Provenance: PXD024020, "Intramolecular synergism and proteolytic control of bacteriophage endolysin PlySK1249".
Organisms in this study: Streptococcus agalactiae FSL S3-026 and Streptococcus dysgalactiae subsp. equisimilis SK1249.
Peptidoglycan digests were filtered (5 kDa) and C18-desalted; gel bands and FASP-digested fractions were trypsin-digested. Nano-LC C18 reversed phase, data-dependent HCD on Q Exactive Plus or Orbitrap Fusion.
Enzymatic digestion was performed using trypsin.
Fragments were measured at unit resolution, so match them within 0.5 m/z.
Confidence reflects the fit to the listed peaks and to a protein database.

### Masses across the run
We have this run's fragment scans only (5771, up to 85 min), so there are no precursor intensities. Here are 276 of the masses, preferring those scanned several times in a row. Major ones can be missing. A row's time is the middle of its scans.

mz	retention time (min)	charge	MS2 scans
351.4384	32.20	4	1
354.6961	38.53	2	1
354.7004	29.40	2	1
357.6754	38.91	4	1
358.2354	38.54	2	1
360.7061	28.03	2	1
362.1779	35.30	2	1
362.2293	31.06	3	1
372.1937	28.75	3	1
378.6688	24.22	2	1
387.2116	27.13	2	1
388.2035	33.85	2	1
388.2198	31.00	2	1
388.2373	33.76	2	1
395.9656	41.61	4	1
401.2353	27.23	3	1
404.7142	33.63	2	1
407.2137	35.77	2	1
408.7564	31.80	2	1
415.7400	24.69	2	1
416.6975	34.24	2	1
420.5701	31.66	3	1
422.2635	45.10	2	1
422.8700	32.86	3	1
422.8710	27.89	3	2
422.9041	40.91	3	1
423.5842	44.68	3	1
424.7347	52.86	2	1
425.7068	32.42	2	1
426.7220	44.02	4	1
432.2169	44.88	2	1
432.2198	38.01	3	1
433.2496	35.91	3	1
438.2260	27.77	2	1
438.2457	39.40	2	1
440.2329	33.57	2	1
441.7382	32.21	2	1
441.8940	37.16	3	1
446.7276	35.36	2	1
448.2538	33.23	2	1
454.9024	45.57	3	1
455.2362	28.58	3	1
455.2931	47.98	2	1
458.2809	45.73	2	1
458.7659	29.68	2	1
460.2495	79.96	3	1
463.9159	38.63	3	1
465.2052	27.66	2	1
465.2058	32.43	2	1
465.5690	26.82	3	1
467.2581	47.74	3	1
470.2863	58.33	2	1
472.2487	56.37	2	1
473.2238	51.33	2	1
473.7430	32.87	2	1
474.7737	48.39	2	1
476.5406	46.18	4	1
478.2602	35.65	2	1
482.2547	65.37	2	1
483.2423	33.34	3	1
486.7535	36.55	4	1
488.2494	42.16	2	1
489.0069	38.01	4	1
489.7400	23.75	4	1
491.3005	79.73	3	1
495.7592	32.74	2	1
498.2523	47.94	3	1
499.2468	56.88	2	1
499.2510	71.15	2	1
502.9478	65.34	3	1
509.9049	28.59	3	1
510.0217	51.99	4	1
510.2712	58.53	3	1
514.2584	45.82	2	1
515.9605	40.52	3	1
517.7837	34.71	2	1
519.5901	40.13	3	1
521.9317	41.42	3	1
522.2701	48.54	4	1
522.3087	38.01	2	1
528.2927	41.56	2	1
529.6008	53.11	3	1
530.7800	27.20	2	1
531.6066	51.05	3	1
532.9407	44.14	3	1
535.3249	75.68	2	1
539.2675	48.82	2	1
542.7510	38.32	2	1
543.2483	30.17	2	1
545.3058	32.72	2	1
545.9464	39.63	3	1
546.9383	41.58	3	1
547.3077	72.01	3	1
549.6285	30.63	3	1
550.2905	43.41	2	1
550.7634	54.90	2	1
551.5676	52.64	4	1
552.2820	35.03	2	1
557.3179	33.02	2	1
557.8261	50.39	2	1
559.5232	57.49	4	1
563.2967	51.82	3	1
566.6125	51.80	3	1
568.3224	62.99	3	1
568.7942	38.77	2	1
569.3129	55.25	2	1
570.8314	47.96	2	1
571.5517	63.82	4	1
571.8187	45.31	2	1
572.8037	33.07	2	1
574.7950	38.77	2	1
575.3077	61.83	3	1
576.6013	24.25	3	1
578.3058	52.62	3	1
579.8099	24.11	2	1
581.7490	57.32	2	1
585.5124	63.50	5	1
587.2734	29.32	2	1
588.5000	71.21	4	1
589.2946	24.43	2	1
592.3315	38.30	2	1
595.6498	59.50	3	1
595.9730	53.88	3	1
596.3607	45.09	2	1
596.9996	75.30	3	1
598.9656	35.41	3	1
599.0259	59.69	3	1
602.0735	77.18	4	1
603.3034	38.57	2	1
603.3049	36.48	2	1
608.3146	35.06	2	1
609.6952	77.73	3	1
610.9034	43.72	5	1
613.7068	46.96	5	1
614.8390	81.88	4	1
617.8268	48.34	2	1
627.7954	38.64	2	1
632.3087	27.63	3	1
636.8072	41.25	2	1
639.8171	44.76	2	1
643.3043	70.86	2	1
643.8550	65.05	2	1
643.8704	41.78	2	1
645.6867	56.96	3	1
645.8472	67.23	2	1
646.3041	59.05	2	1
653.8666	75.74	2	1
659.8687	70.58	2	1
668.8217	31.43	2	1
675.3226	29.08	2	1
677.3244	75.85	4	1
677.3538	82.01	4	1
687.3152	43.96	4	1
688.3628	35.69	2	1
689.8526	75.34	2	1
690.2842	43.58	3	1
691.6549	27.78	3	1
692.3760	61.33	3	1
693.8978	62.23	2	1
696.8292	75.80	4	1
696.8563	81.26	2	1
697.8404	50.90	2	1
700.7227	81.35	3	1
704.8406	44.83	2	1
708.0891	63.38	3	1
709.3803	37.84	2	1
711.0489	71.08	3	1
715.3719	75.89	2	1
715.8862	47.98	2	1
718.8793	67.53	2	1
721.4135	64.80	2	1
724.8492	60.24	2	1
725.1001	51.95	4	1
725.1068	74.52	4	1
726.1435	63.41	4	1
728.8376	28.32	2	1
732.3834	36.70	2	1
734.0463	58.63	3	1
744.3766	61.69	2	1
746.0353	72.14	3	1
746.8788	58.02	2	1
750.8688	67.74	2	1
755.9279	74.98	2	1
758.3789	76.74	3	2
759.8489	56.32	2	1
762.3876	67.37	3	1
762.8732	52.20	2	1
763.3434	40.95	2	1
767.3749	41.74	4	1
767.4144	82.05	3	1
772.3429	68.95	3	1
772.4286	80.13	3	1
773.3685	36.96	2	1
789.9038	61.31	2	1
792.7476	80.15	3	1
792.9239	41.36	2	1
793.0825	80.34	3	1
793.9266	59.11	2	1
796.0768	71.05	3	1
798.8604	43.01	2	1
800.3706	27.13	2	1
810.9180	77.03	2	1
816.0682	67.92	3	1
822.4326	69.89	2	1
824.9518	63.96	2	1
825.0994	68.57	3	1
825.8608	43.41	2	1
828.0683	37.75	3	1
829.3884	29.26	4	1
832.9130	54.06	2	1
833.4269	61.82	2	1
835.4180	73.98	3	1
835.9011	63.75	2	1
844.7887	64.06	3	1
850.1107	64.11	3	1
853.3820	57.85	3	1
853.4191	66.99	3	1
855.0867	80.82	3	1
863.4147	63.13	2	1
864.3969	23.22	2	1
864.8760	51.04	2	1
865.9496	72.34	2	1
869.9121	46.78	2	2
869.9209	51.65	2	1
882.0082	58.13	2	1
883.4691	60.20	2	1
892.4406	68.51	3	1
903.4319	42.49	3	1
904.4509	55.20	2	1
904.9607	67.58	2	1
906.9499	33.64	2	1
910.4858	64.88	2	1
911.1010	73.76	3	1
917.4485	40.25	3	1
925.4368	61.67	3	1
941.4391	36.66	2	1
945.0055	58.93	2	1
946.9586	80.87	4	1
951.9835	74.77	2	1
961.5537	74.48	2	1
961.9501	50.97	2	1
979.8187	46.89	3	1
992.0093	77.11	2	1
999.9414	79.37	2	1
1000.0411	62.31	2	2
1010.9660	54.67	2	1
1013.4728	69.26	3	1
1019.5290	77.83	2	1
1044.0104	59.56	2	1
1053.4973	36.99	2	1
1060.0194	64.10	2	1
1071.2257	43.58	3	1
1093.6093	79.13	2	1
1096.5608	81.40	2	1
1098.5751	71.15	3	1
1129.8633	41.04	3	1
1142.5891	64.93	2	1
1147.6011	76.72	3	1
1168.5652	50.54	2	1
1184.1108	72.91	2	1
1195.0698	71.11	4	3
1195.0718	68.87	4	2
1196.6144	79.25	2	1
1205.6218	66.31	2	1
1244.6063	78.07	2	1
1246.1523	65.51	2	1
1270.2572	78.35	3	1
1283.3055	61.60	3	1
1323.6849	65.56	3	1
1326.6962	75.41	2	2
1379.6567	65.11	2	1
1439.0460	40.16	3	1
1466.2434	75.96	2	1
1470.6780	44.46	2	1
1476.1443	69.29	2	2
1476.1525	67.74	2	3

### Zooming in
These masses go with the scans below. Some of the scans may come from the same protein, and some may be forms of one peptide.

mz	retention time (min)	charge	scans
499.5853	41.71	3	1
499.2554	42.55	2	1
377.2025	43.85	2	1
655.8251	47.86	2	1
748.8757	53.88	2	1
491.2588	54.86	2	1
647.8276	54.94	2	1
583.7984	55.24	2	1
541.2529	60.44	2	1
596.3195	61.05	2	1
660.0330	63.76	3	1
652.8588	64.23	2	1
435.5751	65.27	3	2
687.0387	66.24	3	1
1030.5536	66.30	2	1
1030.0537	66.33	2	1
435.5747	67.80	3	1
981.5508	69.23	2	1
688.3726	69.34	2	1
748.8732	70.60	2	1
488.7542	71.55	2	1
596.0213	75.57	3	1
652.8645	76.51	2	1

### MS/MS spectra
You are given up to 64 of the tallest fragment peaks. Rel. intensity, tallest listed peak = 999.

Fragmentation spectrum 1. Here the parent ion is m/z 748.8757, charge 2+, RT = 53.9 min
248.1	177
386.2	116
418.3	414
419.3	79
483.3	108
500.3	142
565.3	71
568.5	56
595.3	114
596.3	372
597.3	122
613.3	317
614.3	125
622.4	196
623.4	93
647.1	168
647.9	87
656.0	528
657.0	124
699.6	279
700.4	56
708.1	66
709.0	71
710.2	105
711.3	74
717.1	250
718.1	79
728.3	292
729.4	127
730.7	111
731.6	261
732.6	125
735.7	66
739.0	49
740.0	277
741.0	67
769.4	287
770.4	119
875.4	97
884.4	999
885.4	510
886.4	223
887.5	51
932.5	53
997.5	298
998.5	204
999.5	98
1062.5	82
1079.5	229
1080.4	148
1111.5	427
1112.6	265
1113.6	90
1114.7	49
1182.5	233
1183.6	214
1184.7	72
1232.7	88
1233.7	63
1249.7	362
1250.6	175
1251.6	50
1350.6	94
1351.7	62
Peptide candidates: {"VSQANIDM[Oxidation]GFGITK": "very strong"}
Source protein: Protein B (P09879)
Peaks accounted for: 248.1 is y2, 418.3 is y4, 565.3 is y5, 622.4 is y6, 769.4 is y7, 884.4 is y8, 997.5 is y9, 1111.5 is y10, 1182.5 is y11, 656.0 is y12^2, 699.6 is y13^2, 386.2 is b4, 500.3 is b5, 613.3 is b6, 728.3 is b7, 875.4 is b8, 932.5 is b9, 1079.5 is b10, 1249.7 is b12, 1350.6 is b13, 483.3 is b5-17, 595.3 is b6-18, 596.3 is b6-17, 710.2 is b7-18, 1062.5 is b10-17, 740.0 is precursor-18^2, 419.3 is y4 isotope, 597.3 is b6-17 isotope, 614.3 is b6 isotope, 623.4 is y6 isotope, 729.4 is b7 isotope, 770.4 is y7 isotope, 885.4 is y8 isotope, 998.5 is y9 isotope, 1080.4 is b10 isotope, 1112.6 is y10 isotope, 1183.6 is y11 isotope, 1250.6 is b12 isotope, 1351.7 is b13 isotope

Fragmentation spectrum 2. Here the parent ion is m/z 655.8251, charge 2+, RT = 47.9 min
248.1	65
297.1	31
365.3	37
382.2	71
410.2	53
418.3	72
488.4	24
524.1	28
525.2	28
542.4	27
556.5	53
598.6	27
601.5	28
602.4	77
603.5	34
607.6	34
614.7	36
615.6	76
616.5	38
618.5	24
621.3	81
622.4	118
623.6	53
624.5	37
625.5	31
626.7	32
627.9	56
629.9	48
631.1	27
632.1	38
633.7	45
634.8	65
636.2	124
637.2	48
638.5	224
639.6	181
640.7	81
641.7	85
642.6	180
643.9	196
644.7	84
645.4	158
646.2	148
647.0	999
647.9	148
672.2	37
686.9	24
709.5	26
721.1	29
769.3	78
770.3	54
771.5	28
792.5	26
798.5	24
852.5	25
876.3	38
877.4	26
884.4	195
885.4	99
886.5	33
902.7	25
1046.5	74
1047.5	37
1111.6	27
Relative to scan 1, the neutral mass is about 186.10 Da lighter. Recurring here: scan 1's y2, y4, y6, y7, y8 and y10.
Peptide candidates: {"QANIDM[Oxidation]GFGITK": "very strong"}
Source protein: Protein B (P09879)
Peaks accounted for: 248.1 is y2, 418.3 is y4, 622.4 is y6, 769.3 is y7, 884.4 is y8, 1111.6 is y10, 297.1 is b3-17, 410.2 is b4-17, 524.1 is b5-18, 672.2 is b6-17, 876.3 is b8-17, 1046.5 is b10-17, 647.0 is precursor-18^2, 623.6 is y6 isotope, 877.4 is b8-17 isotope, 885.4 is y8 isotope, 1047.5 is b10-17 isotope

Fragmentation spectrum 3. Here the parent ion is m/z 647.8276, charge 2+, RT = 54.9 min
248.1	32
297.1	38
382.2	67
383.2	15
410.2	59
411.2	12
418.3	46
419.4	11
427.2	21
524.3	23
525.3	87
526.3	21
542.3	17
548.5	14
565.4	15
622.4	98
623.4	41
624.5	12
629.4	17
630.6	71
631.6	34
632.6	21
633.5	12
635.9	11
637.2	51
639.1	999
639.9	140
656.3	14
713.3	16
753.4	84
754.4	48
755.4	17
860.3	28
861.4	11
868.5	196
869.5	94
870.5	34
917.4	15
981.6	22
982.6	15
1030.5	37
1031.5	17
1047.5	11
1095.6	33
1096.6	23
Relative to scan 2, the neutral mass is about 16.00 Da lighter. The peaks in common include that scan's y2, y4 and y6. Moved by the same mass: scan 2's y7 to 753.4, y8 to 868.5, y10 to 1095.6.
Peptide candidates: {"QANIDMGFGITK": "very strong"}
Source protein: Protein B (P09879)
Peaks accounted for: 248.1 is y2, 418.3 is y4, 565.4 is y5, 622.4 is y6, 753.4 is y7, 868.5 is y8, 981.6 is y9, 1095.6 is y10, 427.2 is b4, 542.3 is b5, 1047.5 is b10, 297.1 is b3-17, 410.2 is b4-17, 524.3 is b5-18, 525.3 is b5-17, 860.3 is b8-17, 1030.5 is b10-17, 639.1 is precursor-18^2, 411.2 is b4-17 isotope, 419.4 is y4 isotope, 526.3 is b5-17 isotope, 623.4 is y6 isotope, 754.4 is y7 isotope, 861.4 is b8-17 isotope, 869.5 is y8 isotope, 982.6 is y9 isotope, 1031.5 is b10-17 isotope, 1096.6 is y10 isotope

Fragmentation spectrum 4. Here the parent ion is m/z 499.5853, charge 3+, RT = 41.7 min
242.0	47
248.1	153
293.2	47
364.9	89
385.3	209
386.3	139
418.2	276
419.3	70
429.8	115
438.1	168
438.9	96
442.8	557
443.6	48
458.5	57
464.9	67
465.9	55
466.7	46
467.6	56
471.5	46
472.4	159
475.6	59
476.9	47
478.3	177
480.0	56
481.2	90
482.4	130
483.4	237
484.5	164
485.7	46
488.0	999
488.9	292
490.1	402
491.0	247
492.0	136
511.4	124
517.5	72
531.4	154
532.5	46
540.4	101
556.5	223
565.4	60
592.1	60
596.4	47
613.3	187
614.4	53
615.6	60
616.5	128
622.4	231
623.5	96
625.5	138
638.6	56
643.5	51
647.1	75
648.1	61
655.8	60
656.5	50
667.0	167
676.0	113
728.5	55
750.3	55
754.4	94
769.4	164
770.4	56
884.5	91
The same neutral mass as scan 1, at another charge, but 12 min earlier. Shared peaks include scan 1's b7, y2, y4, y5, y6, y7, y8 and y12^2.
Peptide candidates: {"VSQANIDM[Oxidation]GFGITK": "very strong"}
Source protein: Protein B (P09879)
Peaks accounted for: 248.1 is y2, 418.2 is y4, 565.4 is y5, 622.4 is y6, 769.4 is y7, 385.3 is y7^2, 884.5 is y8, 442.8 is y8^2, 556.5 is y10^2, 592.1 is y11^2, 655.8 is y12^2, 613.3 is b6, 728.5 is b7, 364.9 is b7^2, 438.1 is b8^2, 466.7 is b9^2, 540.4 is b10^2, 625.5 is b12^2, 676.0 is b13^2, 596.4 is b6-17, 531.4 is b10-18^2, 616.5 is b12-18^2, 667.0 is b13-18^2, 419.3 is y4 isotope, 614.4 is b6 isotope, 623.5 is y6 isotope, 770.4 is y7 isotope

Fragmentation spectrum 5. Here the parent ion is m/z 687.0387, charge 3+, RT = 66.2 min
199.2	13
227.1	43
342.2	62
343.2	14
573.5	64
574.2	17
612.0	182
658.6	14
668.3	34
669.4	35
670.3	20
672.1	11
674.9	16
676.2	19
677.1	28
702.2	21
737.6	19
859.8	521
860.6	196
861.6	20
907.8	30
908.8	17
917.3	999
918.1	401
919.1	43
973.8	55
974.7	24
Peptide candidates: {"ILDPFASVDSIKAQVNDVK": "strong"}
Source protein: Protein B (P09879)
Peaks accounted for: 859.8 is y16^2, 573.5 is y16^3, 917.3 is y17^2, 612.0 is y17^3, 973.8 is y18^2, 227.1 is b2, 342.2 is b3

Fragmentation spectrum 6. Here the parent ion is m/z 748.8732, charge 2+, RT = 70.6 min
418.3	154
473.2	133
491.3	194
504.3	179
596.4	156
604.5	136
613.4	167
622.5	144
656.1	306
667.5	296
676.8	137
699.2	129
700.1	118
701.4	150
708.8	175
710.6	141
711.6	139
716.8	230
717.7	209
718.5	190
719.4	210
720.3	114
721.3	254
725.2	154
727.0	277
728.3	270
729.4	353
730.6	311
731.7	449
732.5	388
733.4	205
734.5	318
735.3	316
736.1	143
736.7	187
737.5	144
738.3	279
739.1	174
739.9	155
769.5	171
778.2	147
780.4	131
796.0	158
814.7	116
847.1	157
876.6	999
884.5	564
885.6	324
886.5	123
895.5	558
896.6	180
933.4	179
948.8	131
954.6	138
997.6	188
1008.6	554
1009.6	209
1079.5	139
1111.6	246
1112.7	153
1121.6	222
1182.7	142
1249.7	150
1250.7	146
Same neutral mass as scan 4, at another charge, but 29 min later. Shared peaks include scan 4's b6, y4, y6, y7, y8 and y12^2.
Peptide candidates: {"VSQANIDM[Oxidation]GFGITK": "very strong"}
Source protein: Protein B (P09879)
Peaks accounted for: 418.3 is y4, 622.5 is y6, 769.5 is y7, 884.5 is y8, 997.6 is y9, 1111.6 is y10, 1182.7 is y11, 656.1 is y12^2, 613.4 is b6, 1079.5 is b10, 1249.7 is b12, 596.4 is b6-17, 885.6 is y8 isotope, 1112.7 is y10 isotope, 1250.7 is b12 isotope

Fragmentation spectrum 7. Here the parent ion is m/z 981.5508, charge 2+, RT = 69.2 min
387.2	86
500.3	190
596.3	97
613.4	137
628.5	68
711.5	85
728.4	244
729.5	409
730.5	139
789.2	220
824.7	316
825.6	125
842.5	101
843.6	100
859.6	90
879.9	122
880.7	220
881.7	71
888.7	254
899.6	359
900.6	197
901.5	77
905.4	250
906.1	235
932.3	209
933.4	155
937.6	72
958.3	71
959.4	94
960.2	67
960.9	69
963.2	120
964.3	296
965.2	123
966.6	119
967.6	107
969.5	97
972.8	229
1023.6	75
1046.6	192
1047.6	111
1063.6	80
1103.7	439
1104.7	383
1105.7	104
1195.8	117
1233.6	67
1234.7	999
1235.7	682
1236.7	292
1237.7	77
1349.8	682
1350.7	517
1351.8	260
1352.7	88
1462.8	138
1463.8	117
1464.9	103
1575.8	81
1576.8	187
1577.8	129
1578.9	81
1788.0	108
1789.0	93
Against scan 1, the neutral mass is about 465.35 Da heavier. The peaks in common include that scan's b6 and b7. Moved by the same mass, divided by the ion's charge: scan 1's y7 to 1234.7 (y11 here), y8 to 1349.8 (y12 here), y9 to 1462.8 (y13 here), y10 to 1576.8 (y14 here), y12^2 to 888.7 (y16^2 here).
Peptide candidates: {"VSQANIDMGFGITKLVIR": "very strong"}
Source protein: Protein B (P09879)
Peaks accounted for: 387.2 is y3, 628.5 is y5, 729.5 is y6, 842.5 is y7, 899.6 is y8, 1046.6 is y9, 1103.7 is y10, 1234.7 is y11, 1349.8 is y12, 1462.8 is y13, 1576.8 is y14, 789.2 is y14^2, 824.7 is y15^2, 888.7 is y16^2, 613.4 is b6, 728.4 is b7, 1063.6 is b10, 1233.6 is b12, 1575.8 is b15, 1788.0 is b17, 596.3 is b6-17, 500.3 is b5 or y4, 711.5 is y6-18 or b7-17, 972.8 is precursor-18^2, 730.5 is y6 isotope, 900.6 is y8 isotope, 1047.6 is y9 isotope, 1104.7 is y10 isotope, 1235.7 is y11 isotope, 1350.7 is y12 isotope, 1463.8 is y13 isotope, 1577.8 is y14 isotope, 1789.0 is b17 isotope

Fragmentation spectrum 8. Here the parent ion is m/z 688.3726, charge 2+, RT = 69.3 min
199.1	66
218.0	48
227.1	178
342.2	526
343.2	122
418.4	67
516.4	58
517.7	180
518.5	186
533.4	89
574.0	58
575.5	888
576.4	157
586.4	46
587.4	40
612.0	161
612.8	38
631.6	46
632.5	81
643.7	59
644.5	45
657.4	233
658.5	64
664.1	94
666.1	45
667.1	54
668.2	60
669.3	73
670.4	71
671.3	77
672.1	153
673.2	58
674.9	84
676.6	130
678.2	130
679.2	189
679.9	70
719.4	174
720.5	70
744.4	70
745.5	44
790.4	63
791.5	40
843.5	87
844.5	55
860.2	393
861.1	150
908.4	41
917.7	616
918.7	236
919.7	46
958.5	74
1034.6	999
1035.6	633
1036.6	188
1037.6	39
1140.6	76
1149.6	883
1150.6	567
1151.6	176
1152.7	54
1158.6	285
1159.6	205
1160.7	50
Relative to scan 5, this peptide measures about 683.36 Da lighter. Recurring here: scan 5's b2 and b3. Shifted by that mass, divided by the ion's charge: that scan's y16^2 to 517.7 (y10^2 here), y17^2 to 575.5 (y11^2 here).
Peptide candidates: {"ILDPFASVDSIKA": "strong"}
Source protein: Protein B (P09879)
Peaks accounted for: 218.0 is y2, 418.4 is y4, 533.4 is y5, 719.4 is y7, 790.4 is y8, 1034.6 is y10, 517.7 is y10^2, 1149.6 is y11, 575.5 is y11^2, 227.1 is b2, 342.2 is b3, 586.4 is b5, 657.4 is b6, 744.4 is b7, 843.5 is b8, 958.5 is b9, 1158.6 is b11, 1140.6 is b11-18, 679.2 is precursor-18^2, 658.5 is b6 isotope, 720.5 is y7 isotope, 791.5 is y8 isotope, 844.5 is b8 isotope, 1035.6 is y10 isotope, 1150.6 is y11 isotope, 1159.6 is b11 isotope

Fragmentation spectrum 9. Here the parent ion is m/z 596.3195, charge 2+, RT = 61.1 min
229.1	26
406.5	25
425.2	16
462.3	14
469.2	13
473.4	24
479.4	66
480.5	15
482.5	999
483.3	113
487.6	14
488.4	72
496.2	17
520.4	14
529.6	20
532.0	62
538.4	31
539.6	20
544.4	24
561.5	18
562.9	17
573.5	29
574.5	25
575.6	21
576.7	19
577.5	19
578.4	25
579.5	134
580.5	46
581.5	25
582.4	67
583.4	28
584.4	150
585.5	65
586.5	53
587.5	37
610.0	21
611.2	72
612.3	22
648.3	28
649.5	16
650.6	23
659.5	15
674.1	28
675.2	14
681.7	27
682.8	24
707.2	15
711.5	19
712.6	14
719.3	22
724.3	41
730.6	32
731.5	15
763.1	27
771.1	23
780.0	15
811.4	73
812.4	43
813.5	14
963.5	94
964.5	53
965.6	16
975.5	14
Peptide candidates: {"LDPFASVDSIK": "very strong"}
Source protein: Protein B (P09879)
Peaks accounted for: 648.3 is y6, 719.3 is y7, 963.5 is y9, 482.5 is y9^2, 229.1 is b2, 730.6 is b7, 731.5 is b7 isotope, 964.5 is y9 isotope

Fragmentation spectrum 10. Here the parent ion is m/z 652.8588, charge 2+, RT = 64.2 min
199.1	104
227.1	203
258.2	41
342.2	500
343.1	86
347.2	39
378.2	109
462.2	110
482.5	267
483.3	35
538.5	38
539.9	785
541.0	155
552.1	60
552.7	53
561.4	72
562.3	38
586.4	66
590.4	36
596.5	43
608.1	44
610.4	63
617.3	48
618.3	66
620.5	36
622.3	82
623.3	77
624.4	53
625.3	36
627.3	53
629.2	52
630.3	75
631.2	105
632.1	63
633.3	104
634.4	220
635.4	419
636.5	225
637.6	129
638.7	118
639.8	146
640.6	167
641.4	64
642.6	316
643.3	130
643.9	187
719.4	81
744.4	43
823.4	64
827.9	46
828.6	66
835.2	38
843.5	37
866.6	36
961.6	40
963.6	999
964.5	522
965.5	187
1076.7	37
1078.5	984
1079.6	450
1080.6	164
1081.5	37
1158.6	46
Compared with scan 8, this peptide measures about 71.03 Da lighter. The peaks in common include that scan's b2, b3, b5, b7, b8 and b11. Shifted by that mass, divided by the ion's charge: scan 8's y4 to 347.2 (y3 here), y5 to 462.2 (y4 here), y8 to 719.4 (y7 here), y10 to 963.6 (y9 here), y10^2 to 482.5 (y9^2 here).
Peptide candidates: {"ILDPFASVDSIK": "very strong"}
Source protein: Protein B (P09879)
Peaks accounted for: 347.2 is y3, 462.2 is y4, 561.4 is y5, 719.4 is y7, 963.6 is y9, 482.5 is y9^2, 1078.5 is y10, 539.9 is y10^2, 227.1 is b2, 342.2 is b3, 586.4 is b5, 744.4 is b7, 843.5 is b8, 1158.6 is b11, 630.3 is y6-18, 199.1 is a2, 643.9 is precursor-18^2, 964.5 is y9 isotope, 1079.6 is y10 isotope

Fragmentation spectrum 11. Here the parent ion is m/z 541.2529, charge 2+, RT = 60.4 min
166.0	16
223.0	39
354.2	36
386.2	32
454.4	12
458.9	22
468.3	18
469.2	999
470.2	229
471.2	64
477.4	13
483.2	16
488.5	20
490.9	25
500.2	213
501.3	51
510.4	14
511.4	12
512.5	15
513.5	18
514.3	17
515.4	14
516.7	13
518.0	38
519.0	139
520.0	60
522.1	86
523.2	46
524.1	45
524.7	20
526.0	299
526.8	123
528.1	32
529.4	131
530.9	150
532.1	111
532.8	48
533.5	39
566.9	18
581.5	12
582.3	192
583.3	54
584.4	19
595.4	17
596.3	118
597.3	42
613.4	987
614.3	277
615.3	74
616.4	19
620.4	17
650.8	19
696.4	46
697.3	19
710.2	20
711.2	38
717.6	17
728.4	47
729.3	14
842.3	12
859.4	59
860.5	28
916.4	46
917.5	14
Against scan 7, the neutral mass is about 880.60 Da lighter. Recurring here: scan 7's b6 and b7. Shifted by that mass: scan 7's y10 to 223.0 (y2 here), y11 to 354.2 (y3 here), y12 to 469.2 (y4 here), y13 to 582.3 (y5 here), y14 to 696.4 (y6 here).
Peptide candidates: {"VSQANIDMGF": "very strong"}
Source protein: Protein B (P09879)
Peaks accounted for: 223.0 is y2, 354.2 is y3, 469.2 is y4, 582.3 is y5, 696.4 is y6, 386.2 is b4, 500.2 is b5, 613.4 is b6, 728.4 is b7, 859.4 is b8, 916.4 is b9, 596.3 is b6-17, 470.2 is y4 isotope, 501.3 is b5 isotope, 583.3 is y5 isotope, 597.3 is b6-17 isotope, 614.3 is b6 isotope, 697.3 is y6 isotope, 729.3 is b7 isotope, 860.5 is b8 isotope, 917.5 is b9 isotope

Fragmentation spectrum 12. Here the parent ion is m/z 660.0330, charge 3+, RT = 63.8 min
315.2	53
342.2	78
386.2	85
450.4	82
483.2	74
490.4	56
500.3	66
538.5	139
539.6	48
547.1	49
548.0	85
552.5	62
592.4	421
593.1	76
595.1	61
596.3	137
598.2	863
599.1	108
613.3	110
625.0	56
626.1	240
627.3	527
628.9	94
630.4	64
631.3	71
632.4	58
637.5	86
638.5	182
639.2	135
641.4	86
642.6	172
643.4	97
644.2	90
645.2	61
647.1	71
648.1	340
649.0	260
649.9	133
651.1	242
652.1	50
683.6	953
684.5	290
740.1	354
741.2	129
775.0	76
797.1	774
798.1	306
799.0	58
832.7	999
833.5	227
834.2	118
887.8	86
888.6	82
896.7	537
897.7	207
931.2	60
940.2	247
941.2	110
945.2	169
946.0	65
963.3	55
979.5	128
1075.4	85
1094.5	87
Relative to scan 7, the neutral mass is about 15.99 Da heavier. Shared peaks include scan 7's b6. Shifted by that mass, divided by the ion's charge: scan 7's y14^2 to 797.1, y15^2 to 832.7, y16^2 to 896.7.
Peptide candidates: {"VSQANIDM[Oxidation]GFGITKLVIR": "very strong"}
Source protein: Protein B (P09879)
Peaks accounted for: 552.5 is y10^2, 626.1 is y11^2, 683.6 is y12^2, 797.1 is y14^2, 832.7 is y15^2, 896.7 is y16^2, 598.2 is y16^3, 940.2 is y17^2, 627.3 is y17^3, 315.2 is b3, 386.2 is b4, 613.3 is b6, 596.3 is b6-17, 740.1 is y13^2 or b14^2

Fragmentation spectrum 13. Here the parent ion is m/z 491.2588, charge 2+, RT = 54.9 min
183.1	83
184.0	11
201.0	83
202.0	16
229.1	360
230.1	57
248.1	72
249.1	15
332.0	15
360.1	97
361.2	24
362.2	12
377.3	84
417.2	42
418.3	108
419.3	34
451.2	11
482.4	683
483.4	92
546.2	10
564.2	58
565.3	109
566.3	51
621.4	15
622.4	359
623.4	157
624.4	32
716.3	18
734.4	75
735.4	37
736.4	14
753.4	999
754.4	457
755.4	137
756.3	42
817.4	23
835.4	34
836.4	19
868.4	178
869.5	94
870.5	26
Relative to scan 3, this peptide measures about 313.14 Da lighter. Recurring here: scan 3's y2, y4, y5, y6, y7 and y8. Shifted by that mass: that scan's b5 to 229.1 (b2 here), b10 to 734.4 (b7 here).
Peptide candidates: {"IDMGFGITK": "very strong"}
Source protein: Protein B (P09879)
Peaks accounted for: 248.1 is y2, 361.2 is y3, 418.3 is y4, 565.3 is y5, 622.4 is y6, 753.4 is y7, 377.3 is y7^2, 868.4 is y8, 229.1 is b2, 360.1 is b3, 417.2 is b4, 564.2 is b5, 621.4 is b6, 734.4 is b7, 835.4 is b8, 546.2 is b5-18, 716.3 is b7-18, 817.4 is b8-18, 201.0 is a2, 482.4 is precursor-18^2, 419.3 is y4 isotope, 566.3 is y5 isotope, 623.4 is y6 isotope, 754.4 is y7 isotope, 836.4 is b8 isotope, 869.5 is y8 isotope

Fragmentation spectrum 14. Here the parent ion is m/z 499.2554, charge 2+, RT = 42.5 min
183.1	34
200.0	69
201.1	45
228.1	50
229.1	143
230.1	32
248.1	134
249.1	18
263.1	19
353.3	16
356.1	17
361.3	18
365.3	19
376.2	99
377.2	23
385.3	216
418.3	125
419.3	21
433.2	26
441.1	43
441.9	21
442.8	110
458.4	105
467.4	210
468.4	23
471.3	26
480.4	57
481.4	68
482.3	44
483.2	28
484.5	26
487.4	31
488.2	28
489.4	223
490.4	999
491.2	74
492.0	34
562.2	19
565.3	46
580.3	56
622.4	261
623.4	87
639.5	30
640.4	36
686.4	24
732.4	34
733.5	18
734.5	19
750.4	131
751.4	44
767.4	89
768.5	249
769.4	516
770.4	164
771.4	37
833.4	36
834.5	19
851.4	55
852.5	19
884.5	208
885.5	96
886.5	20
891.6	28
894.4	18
Relative to scan 13, the neutral mass is about 15.99 Da heavier. Shared peaks include that scan's b2, y2, y3, y4, y5 and y6. Shifted by that mass: scan 13's b3 to 376.2, b4 to 433.2, b5 to 580.3, b7 to 750.4, b8 to 851.4.
Peptide candidates: {"IDM[Oxidation]GFGITK": "very strong"}
Source protein: Protein B (P09879)
Peaks accounted for: 248.1 is y2, 361.3 is y3, 418.3 is y4, 565.3 is y5, 622.4 is y6, 769.4 is y7, 385.3 is y7^2, 884.5 is y8, 442.8 is y8^2, 229.1 is b2, 376.2 is b3, 433.2 is b4, 580.3 is b5, 750.4 is b7, 851.4 is b8, 562.2 is b5-18, 732.4 is b7-18, 833.4 is b8-18, 490.4 is precursor-18^2, 377.2 is b3 isotope, 419.3 is y4 isotope, 623.4 is y6 isotope, 733.5 is b7-18 isotope, 770.4 is y7 isotope, 834.5 is b8-18 isotope, 852.5 is b8 isotope, 885.5 is y8 isotope

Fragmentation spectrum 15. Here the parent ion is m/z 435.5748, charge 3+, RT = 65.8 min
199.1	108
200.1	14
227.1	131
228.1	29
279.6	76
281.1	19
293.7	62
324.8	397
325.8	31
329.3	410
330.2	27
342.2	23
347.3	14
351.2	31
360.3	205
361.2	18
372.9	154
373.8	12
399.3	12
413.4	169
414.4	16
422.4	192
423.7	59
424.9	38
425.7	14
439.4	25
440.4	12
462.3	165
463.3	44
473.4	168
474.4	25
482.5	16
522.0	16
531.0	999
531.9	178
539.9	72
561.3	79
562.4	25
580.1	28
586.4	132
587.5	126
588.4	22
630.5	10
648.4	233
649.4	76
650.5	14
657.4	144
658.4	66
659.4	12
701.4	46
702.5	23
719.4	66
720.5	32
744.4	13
The same neutral mass as scan 10, at another charge, but 2 min later. The peaks in common include scan 10's b2, b3, b5, b7, y4, y5, y7 and y10^2.
Peptide candidates: {"ILDPFASVDSIK": "very strong"}
Source protein: Protein B (P09879)
Peaks accounted for: 462.3 is y4, 561.3 is y5, 648.4 is y6, 324.8 is y6^2, 719.4 is y7, 360.3 is y7^2, 539.9 is y10^2, 227.1 is b2, 342.2 is b3, 439.4 is b4, 586.4 is b5, 657.4 is b6, 329.3 is b6^2, 744.4 is b7, 372.9 is b7^2, 422.4 is b8^2, 701.4 is y7-18, 473.4 is y9-18^2, 531.0 is y10-18^2, 413.4 is b8-18^2, 199.1 is a2, 463.3 is y4 isotope, 562.4 is y5 isotope, 649.4 is y6 isotope, 658.4 is b6 isotope, 702.5 is y7-18 isotope, 720.5 is y7 isotope

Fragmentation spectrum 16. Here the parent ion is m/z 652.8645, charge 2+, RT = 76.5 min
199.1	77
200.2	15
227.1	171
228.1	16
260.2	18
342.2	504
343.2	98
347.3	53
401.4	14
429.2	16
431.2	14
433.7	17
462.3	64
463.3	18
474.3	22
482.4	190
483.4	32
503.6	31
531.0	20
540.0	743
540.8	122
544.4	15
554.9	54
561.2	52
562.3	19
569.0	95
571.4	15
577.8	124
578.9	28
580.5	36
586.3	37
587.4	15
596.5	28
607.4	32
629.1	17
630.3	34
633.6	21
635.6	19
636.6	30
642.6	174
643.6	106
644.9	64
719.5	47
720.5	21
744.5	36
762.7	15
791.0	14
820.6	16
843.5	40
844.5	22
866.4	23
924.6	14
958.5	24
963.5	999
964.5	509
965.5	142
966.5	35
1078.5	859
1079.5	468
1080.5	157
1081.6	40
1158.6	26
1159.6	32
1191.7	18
Same precursor as scan 10, but 12 min later. Recurring here: that scan's y3, y4, y5, y7, y9, y9^2, y10 and y10^2.
Peptide candidates: {"ILDPFASVDSIK": "strong"}
Source protein: Protein B (P09879)
Peaks accounted for: 260.2 is y2, 347.3 is y3, 462.3 is y4, 561.2 is y5, 719.5 is y7, 866.4 is y8, 963.5 is y9, 482.4 is y9^2, 1078.5 is y10, 540.0 is y10^2, 596.5 is y11^2, 227.1 is b2, 342.2 is b3, 586.3 is b5, 744.5 is b7, 843.5 is b8, 958.5 is b9, 1158.6 is b11, 630.3 is y6-18, 199.1 is a2, 463.3 is y4 isotope, 562.3 is y5 isotope, 587.4 is b5 isotope, 720.5 is y7 isotope, 844.5 is b8 isotope, 964.5 is y9 isotope, 1079.5 is y10 isotope

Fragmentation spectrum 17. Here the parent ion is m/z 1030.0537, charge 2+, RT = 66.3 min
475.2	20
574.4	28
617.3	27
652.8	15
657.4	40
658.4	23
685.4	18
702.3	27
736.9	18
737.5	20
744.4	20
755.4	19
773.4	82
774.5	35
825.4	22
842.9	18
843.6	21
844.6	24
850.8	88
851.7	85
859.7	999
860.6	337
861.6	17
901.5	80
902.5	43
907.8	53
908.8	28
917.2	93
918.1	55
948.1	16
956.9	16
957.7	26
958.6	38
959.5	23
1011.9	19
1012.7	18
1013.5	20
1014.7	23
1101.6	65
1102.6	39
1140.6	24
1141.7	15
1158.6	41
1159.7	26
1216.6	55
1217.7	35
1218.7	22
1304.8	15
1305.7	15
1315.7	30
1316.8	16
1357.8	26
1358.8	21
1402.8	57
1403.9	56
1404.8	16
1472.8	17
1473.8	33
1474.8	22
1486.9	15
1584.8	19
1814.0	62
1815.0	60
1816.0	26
Against scan 8, this peptide measures about 683.36 Da heavier. Shared peaks include that scan's b6, b7, b8, b9 and b11. Shifted by that mass: that scan's y2 to 901.5 (y8 here), y4 to 1101.6 (y10 here), y5 to 1216.6 (y11 here), y7 to 1402.8 (y13 here), y8 to 1473.8 (y14 here).
Peptide candidates: {"ILDPFASVDSIKAQVNDVK": "very strong"}
Source protein: Protein B (P09879)
Peaks accounted for: 475.2 is y4, 574.4 is y5, 702.3 is y6, 773.4 is y7, 901.5 is y8, 1014.7 is y9, 1101.6 is y10, 1216.6 is y11, 1315.7 is y12, 1402.8 is y13, 1473.8 is y14, 737.5 is y14^2, 859.7 is y16^2, 917.2 is y17^2, 657.4 is b6, 744.4 is b7, 843.6 is b8, 958.6 is b9, 1158.6 is b11, 1357.8 is b13, 1814.0 is b17, 850.8 is y16-18^2, 825.4 is b8-18, 1140.6 is b11-18, 774.5 is y7 isotope, 902.5 is y8 isotope, 959.5 is b9 isotope, 1102.6 is y10 isotope, 1141.7 is b11-18 isotope, 1159.7 is b11 isotope, 1217.7 is y11 isotope, 1316.8 is y12 isotope, 1358.8 is b13 isotope, 1403.9 is y13 isotope, 1474.8 is y14 isotope

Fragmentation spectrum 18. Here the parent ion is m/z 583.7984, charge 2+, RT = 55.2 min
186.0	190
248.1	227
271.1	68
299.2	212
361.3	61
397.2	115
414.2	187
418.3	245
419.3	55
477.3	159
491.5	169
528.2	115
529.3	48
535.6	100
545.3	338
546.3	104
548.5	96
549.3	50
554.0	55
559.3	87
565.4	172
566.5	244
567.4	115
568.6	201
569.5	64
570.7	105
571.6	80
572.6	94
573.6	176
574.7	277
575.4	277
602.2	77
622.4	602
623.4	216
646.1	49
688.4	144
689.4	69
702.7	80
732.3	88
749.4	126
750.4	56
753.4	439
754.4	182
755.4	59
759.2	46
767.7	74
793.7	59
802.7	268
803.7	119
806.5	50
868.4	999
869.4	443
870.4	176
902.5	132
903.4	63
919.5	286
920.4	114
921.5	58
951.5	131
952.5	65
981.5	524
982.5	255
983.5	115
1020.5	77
Relative to scan 3, the neutral mass is about 128.06 Da lighter. The peaks in common include that scan's y2, y4, y5, y6, y7, y8 and y9. Shifted by that mass: scan 3's b4 to 299.2 (b3 here), b5 to 414.2 (b4 here), b10 to 919.5 (b9 here).
Peptide candidates: {"ANIDMGFGITK": "very strong"}
Source protein: Protein B (P09879)
Peaks accounted for: 248.1 is y2, 361.3 is y3, 418.3 is y4, 565.4 is y5, 622.4 is y6, 753.4 is y7, 868.4 is y8, 981.5 is y9, 491.5 is y9^2, 548.5 is y10^2, 186.0 is b2, 299.2 is b3, 414.2 is b4, 545.3 is b5, 602.2 is b6, 749.4 is b7, 806.5 is b8, 919.5 is b9, 1020.5 is b10, 397.2 is b4-17, 528.2 is b5-17, 732.3 is b7-17, 902.5 is b9-17, 271.1 is a3, 574.7 is precursor-18^2, 419.3 is y4 isotope, 529.3 is b5-17 isotope, 546.3 is b5 isotope, 623.4 is y6 isotope, 750.4 is b7 isotope, 754.4 is y7 isotope, 869.4 is y8 isotope, 903.4 is b9-17 isotope, 920.4 is b9 isotope, 982.5 is y9 isotope

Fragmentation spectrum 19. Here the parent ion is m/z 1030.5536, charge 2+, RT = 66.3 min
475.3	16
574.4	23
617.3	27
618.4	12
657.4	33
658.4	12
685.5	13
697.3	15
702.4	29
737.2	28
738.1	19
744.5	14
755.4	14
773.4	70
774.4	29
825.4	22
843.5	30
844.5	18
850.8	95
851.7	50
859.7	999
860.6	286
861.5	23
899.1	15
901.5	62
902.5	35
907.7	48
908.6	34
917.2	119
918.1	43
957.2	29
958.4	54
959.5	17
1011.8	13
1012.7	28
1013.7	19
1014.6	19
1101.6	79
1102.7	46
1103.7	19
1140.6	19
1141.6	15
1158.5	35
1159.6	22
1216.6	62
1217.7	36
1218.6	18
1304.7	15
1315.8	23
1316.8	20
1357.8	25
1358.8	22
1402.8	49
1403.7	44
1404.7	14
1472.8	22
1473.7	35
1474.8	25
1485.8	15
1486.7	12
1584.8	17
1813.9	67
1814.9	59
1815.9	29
Peptide candidates: {"ILDPFASVDSIKAQVNDVK picked at isotope +1": "strong"}
Source protein: Protein B (P09879)
Peaks accounted for: 574.4 is y5, 702.4 is y6, 773.4 is y7, 901.5 is y8, 1101.6 is y10, 1216.6 is y11, 1315.8 is y12, 1402.8 is y13, 1473.7 is y14, 859.7 is y16^2, 917.2 is y17^2, 657.4 is b6, 843.5 is b8, 958.4 is b9, 1158.5 is b11, 1357.8 is b13, 1485.8 is b14, 1584.8 is b15, 1813.9 is b17, 825.4 is b8-18, 1140.6 is b11-18, 850.8 is y16-18^2 or y16-17^2, 658.4 is b6 isotope, 774.4 is y7 isotope, 844.5 is b8 isotope, 902.5 is y8 isotope, 959.5 is b9 isotope, 1102.7 is y10 isotope, 1141.6 is b11-18 isotope, 1159.6 is b11 isotope, 1217.7 is y11 isotope, 1316.8 is y12 isotope, 1358.8 is b13 isotope, 1403.7 is y13 isotope, 1474.8 is y14 isotope, 1486.7 is b14 isotope

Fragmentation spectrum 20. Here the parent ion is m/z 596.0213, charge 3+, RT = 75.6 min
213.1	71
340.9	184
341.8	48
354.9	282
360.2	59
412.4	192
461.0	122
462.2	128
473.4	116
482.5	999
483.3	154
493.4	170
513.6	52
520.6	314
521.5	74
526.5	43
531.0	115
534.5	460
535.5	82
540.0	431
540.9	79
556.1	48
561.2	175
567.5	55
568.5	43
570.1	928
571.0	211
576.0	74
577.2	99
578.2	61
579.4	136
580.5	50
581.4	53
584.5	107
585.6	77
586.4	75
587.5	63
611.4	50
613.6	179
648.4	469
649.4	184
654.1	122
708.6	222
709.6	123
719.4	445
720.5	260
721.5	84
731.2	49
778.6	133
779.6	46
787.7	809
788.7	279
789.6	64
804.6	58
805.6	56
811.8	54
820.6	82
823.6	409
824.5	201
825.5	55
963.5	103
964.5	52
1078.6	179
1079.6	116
Against scan 16, this peptide measures about 481.33 Da heavier. Recurring here: that scan's y4, y7, y9, y9^2, y10 and y10^2. Shifted by that mass: scan 16's b2 to 708.6 (b6 here), b3 to 823.6 (b7 here).
Peptide candidates: {"LVIRILDPFASVDSIK": "very strong"}
Source protein: Protein B (P09879)
Peaks accounted for: 462.2 is y4, 648.4 is y6, 719.4 is y7, 360.2 is y7^2, 963.5 is y9, 482.5 is y9^2, 1078.6 is y10, 540.0 is y10^2, 731.2 is y13^2, 787.7 is y14^2, 213.1 is b2, 708.6 is b6, 354.9 is b6^2, 823.6 is b7, 412.4 is b7^2, 461.0 is b8^2, 534.5 is b9^2, 570.1 is b10^2, 613.6 is b11^2, 820.6 is b15^2, 473.4 is y9-18^2, 531.0 is y10-18^2, 778.6 is y14-18^2, 654.1 is b12-18^2, 649.4 is y6 isotope, 709.6 is b6 isotope, 824.5 is b7 isotope, 964.5 is y9 isotope, 1079.6 is y10 isotope

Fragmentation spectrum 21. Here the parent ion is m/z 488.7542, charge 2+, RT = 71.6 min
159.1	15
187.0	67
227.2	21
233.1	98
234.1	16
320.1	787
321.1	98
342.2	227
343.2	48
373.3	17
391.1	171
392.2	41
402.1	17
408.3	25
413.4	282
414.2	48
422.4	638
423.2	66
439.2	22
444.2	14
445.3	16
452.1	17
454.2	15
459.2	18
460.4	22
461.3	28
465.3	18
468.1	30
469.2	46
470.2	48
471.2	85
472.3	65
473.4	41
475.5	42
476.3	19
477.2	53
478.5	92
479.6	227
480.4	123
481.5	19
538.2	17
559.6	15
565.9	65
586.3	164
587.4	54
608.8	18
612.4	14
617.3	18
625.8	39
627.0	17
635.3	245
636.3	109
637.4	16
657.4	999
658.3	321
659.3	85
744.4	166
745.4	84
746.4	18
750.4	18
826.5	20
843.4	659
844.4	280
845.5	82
Compared with scan 15, the neutral mass is about 328.21 Da lighter. Shared peaks include scan 15's b2, b3, b4, b5, b6 and b7. Moved by the same mass: that scan's y5 to 233.1 (y2 here), y6 to 320.1 (y3 here), y7 to 391.1 (y4 here).
Peptide candidates: {"ILDPFASVD": "very strong"}
Source protein: Protein B (P09879)
Peaks accounted for: 233.1 is y2, 320.1 is y3, 391.1 is y4, 635.3 is y6, 227.2 is b2, 342.2 is b3, 439.2 is b4, 586.3 is b5, 657.4 is b6, 744.4 is b7, 843.4 is b8, 479.6 is precursor-18^2, 392.2 is y4 isotope, 587.4 is b5 isotope, 636.3 is y6 isotope, 658.3 is b6 isotope, 745.4 is b7 isotope, 844.4 is b8 isotope

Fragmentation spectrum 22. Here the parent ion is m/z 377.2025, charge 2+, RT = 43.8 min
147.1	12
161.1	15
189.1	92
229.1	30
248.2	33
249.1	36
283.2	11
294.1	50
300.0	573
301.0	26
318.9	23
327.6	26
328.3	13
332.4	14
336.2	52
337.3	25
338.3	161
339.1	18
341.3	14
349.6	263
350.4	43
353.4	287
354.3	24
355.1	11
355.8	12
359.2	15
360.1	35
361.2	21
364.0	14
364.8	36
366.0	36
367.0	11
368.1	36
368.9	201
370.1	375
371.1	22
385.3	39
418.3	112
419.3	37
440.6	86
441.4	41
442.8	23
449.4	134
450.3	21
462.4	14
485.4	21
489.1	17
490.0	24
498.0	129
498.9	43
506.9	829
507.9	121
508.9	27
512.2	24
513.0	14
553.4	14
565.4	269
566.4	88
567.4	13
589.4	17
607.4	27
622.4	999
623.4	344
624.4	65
Relative to scan 13, the neutral mass is about 228.11 Da lighter. Shared peaks include that scan's y2, y3, y4, y5 and y6. Moved by the same mass: scan 13's b4 to 189.1 (b2 here), b5 to 336.2 (b3 here), b8 to 607.4 (b6 here).
Peptide candidates: {"MGFGITK": "very strong"}
Source protein: Protein B (P09879)
Peaks accounted for: 248.2 is y2, 361.2 is y3, 418.3 is y4, 565.4 is y5, 622.4 is y6, 189.1 is b2, 336.2 is b3, 607.4 is b6, 419.3 is y4 isotope, 566.4 is y5 isotope, 623.4 is y6 isotope

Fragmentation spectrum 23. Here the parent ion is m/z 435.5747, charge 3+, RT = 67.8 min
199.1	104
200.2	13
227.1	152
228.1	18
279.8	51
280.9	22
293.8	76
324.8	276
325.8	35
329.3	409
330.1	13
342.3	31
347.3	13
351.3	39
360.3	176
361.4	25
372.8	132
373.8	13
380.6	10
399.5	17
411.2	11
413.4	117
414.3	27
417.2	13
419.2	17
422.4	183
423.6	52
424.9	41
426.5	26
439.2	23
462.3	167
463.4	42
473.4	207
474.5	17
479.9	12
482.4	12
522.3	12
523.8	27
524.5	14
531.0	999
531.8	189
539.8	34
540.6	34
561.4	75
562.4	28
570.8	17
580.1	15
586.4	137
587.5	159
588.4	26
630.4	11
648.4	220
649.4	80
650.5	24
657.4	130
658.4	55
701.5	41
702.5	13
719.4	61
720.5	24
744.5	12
The same precursor as scan 15, but 2 min later. Shared peaks include that scan's b8^2, y4, y5, y6, y6^2, y7, y7^2 and y10^2.
Peptide candidates: {"ILDPFASVDSIK": "very strong"}
Source protein: Protein B (P09879)
Peaks accounted for: 462.3 is y4, 561.4 is y5, 648.4 is y6, 324.8 is y6^2, 719.4 is y7, 360.3 is y7^2, 539.8 is y10^2, 227.1 is b2, 342.3 is b3, 586.4 is b5, 657.4 is b6, 329.3 is b6^2, 744.5 is b7, 372.8 is b7^2, 422.4 is b8^2, 351.3 is y7-18^2, 473.4 is y9-18^2, 531.0 is y10-18^2, 587.5 is y11-18^2, 413.4 is b8-18^2, 199.1 is a2, 463.4 is y4 isotope, 562.4 is y5 isotope, 649.4 is y6 isotope, 658.4 is b6 isotope, 720.5 is y7 isotope

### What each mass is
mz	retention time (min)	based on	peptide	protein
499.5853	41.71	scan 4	VSQANIDM[Oxidation]GFGITK	Protein B (P09879)
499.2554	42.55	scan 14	IDM[Oxidation]GFGITK	Protein B (P09879)
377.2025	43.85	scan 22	MGFGITK	Protein B (P09879)
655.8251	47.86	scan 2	QANIDM[Oxidation]GFGITK	Protein B (P09879)
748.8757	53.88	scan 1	VSQANIDM[Oxidation]GFGITK	Protein B (P09879)
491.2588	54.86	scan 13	IDMGFGITK	Protein B (P09879)
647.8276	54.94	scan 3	QANIDMGFGITK	Protein B (P09879)
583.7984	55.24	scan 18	ANIDMGFGITK	Protein B (P09879)
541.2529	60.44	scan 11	VSQANIDMGF	Protein B (P09879)
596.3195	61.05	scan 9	LDPFASVDSIK	Protein B (P09879)
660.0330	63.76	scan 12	VSQANIDM[Oxidation]GFGITKLVIR	Protein B (P09879)
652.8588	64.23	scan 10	ILDPFASVDSIK	Protein B (P09879)
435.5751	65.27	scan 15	ILDPFASVDSIK	Protein B (P09879)
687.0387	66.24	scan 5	ILDPFASVDSIKAQVNDVK	Protein B (P09879)
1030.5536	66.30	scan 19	ILDPFASVDSIKAQVNDVK picked at isotope +1	Protein B (P09879)
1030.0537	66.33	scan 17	ILDPFASVDSIKAQVNDVK	Protein B (P09879)
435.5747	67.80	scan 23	ILDPFASVDSIK	Protein B (P09879)
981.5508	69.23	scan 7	VSQANIDMGFGITKLVIR	Protein B (P09879)
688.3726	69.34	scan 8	ILDPFASVDSIKA	Protein B (P09879)
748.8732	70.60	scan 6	VSQANIDM[Oxidation]GFGITK	Protein B (P09879)
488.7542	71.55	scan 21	ILDPFASVD	Protein B (P09879)
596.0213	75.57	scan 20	LVIRILDPFASVDSIK	Protein B (P09879)
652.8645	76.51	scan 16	ILDPFASVDSIK	Protein B (P09879)

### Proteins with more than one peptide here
- Scans 1, 2, 3, 4, 5, 6, 7, 8, 9, 10, 11, 12, 13, 14, 15, 16, 17, 18, 19, 20, 21, 22 and 23: 13 peptides of Protein B (P09879). These scans cover residues 100-136 of its 226 residues.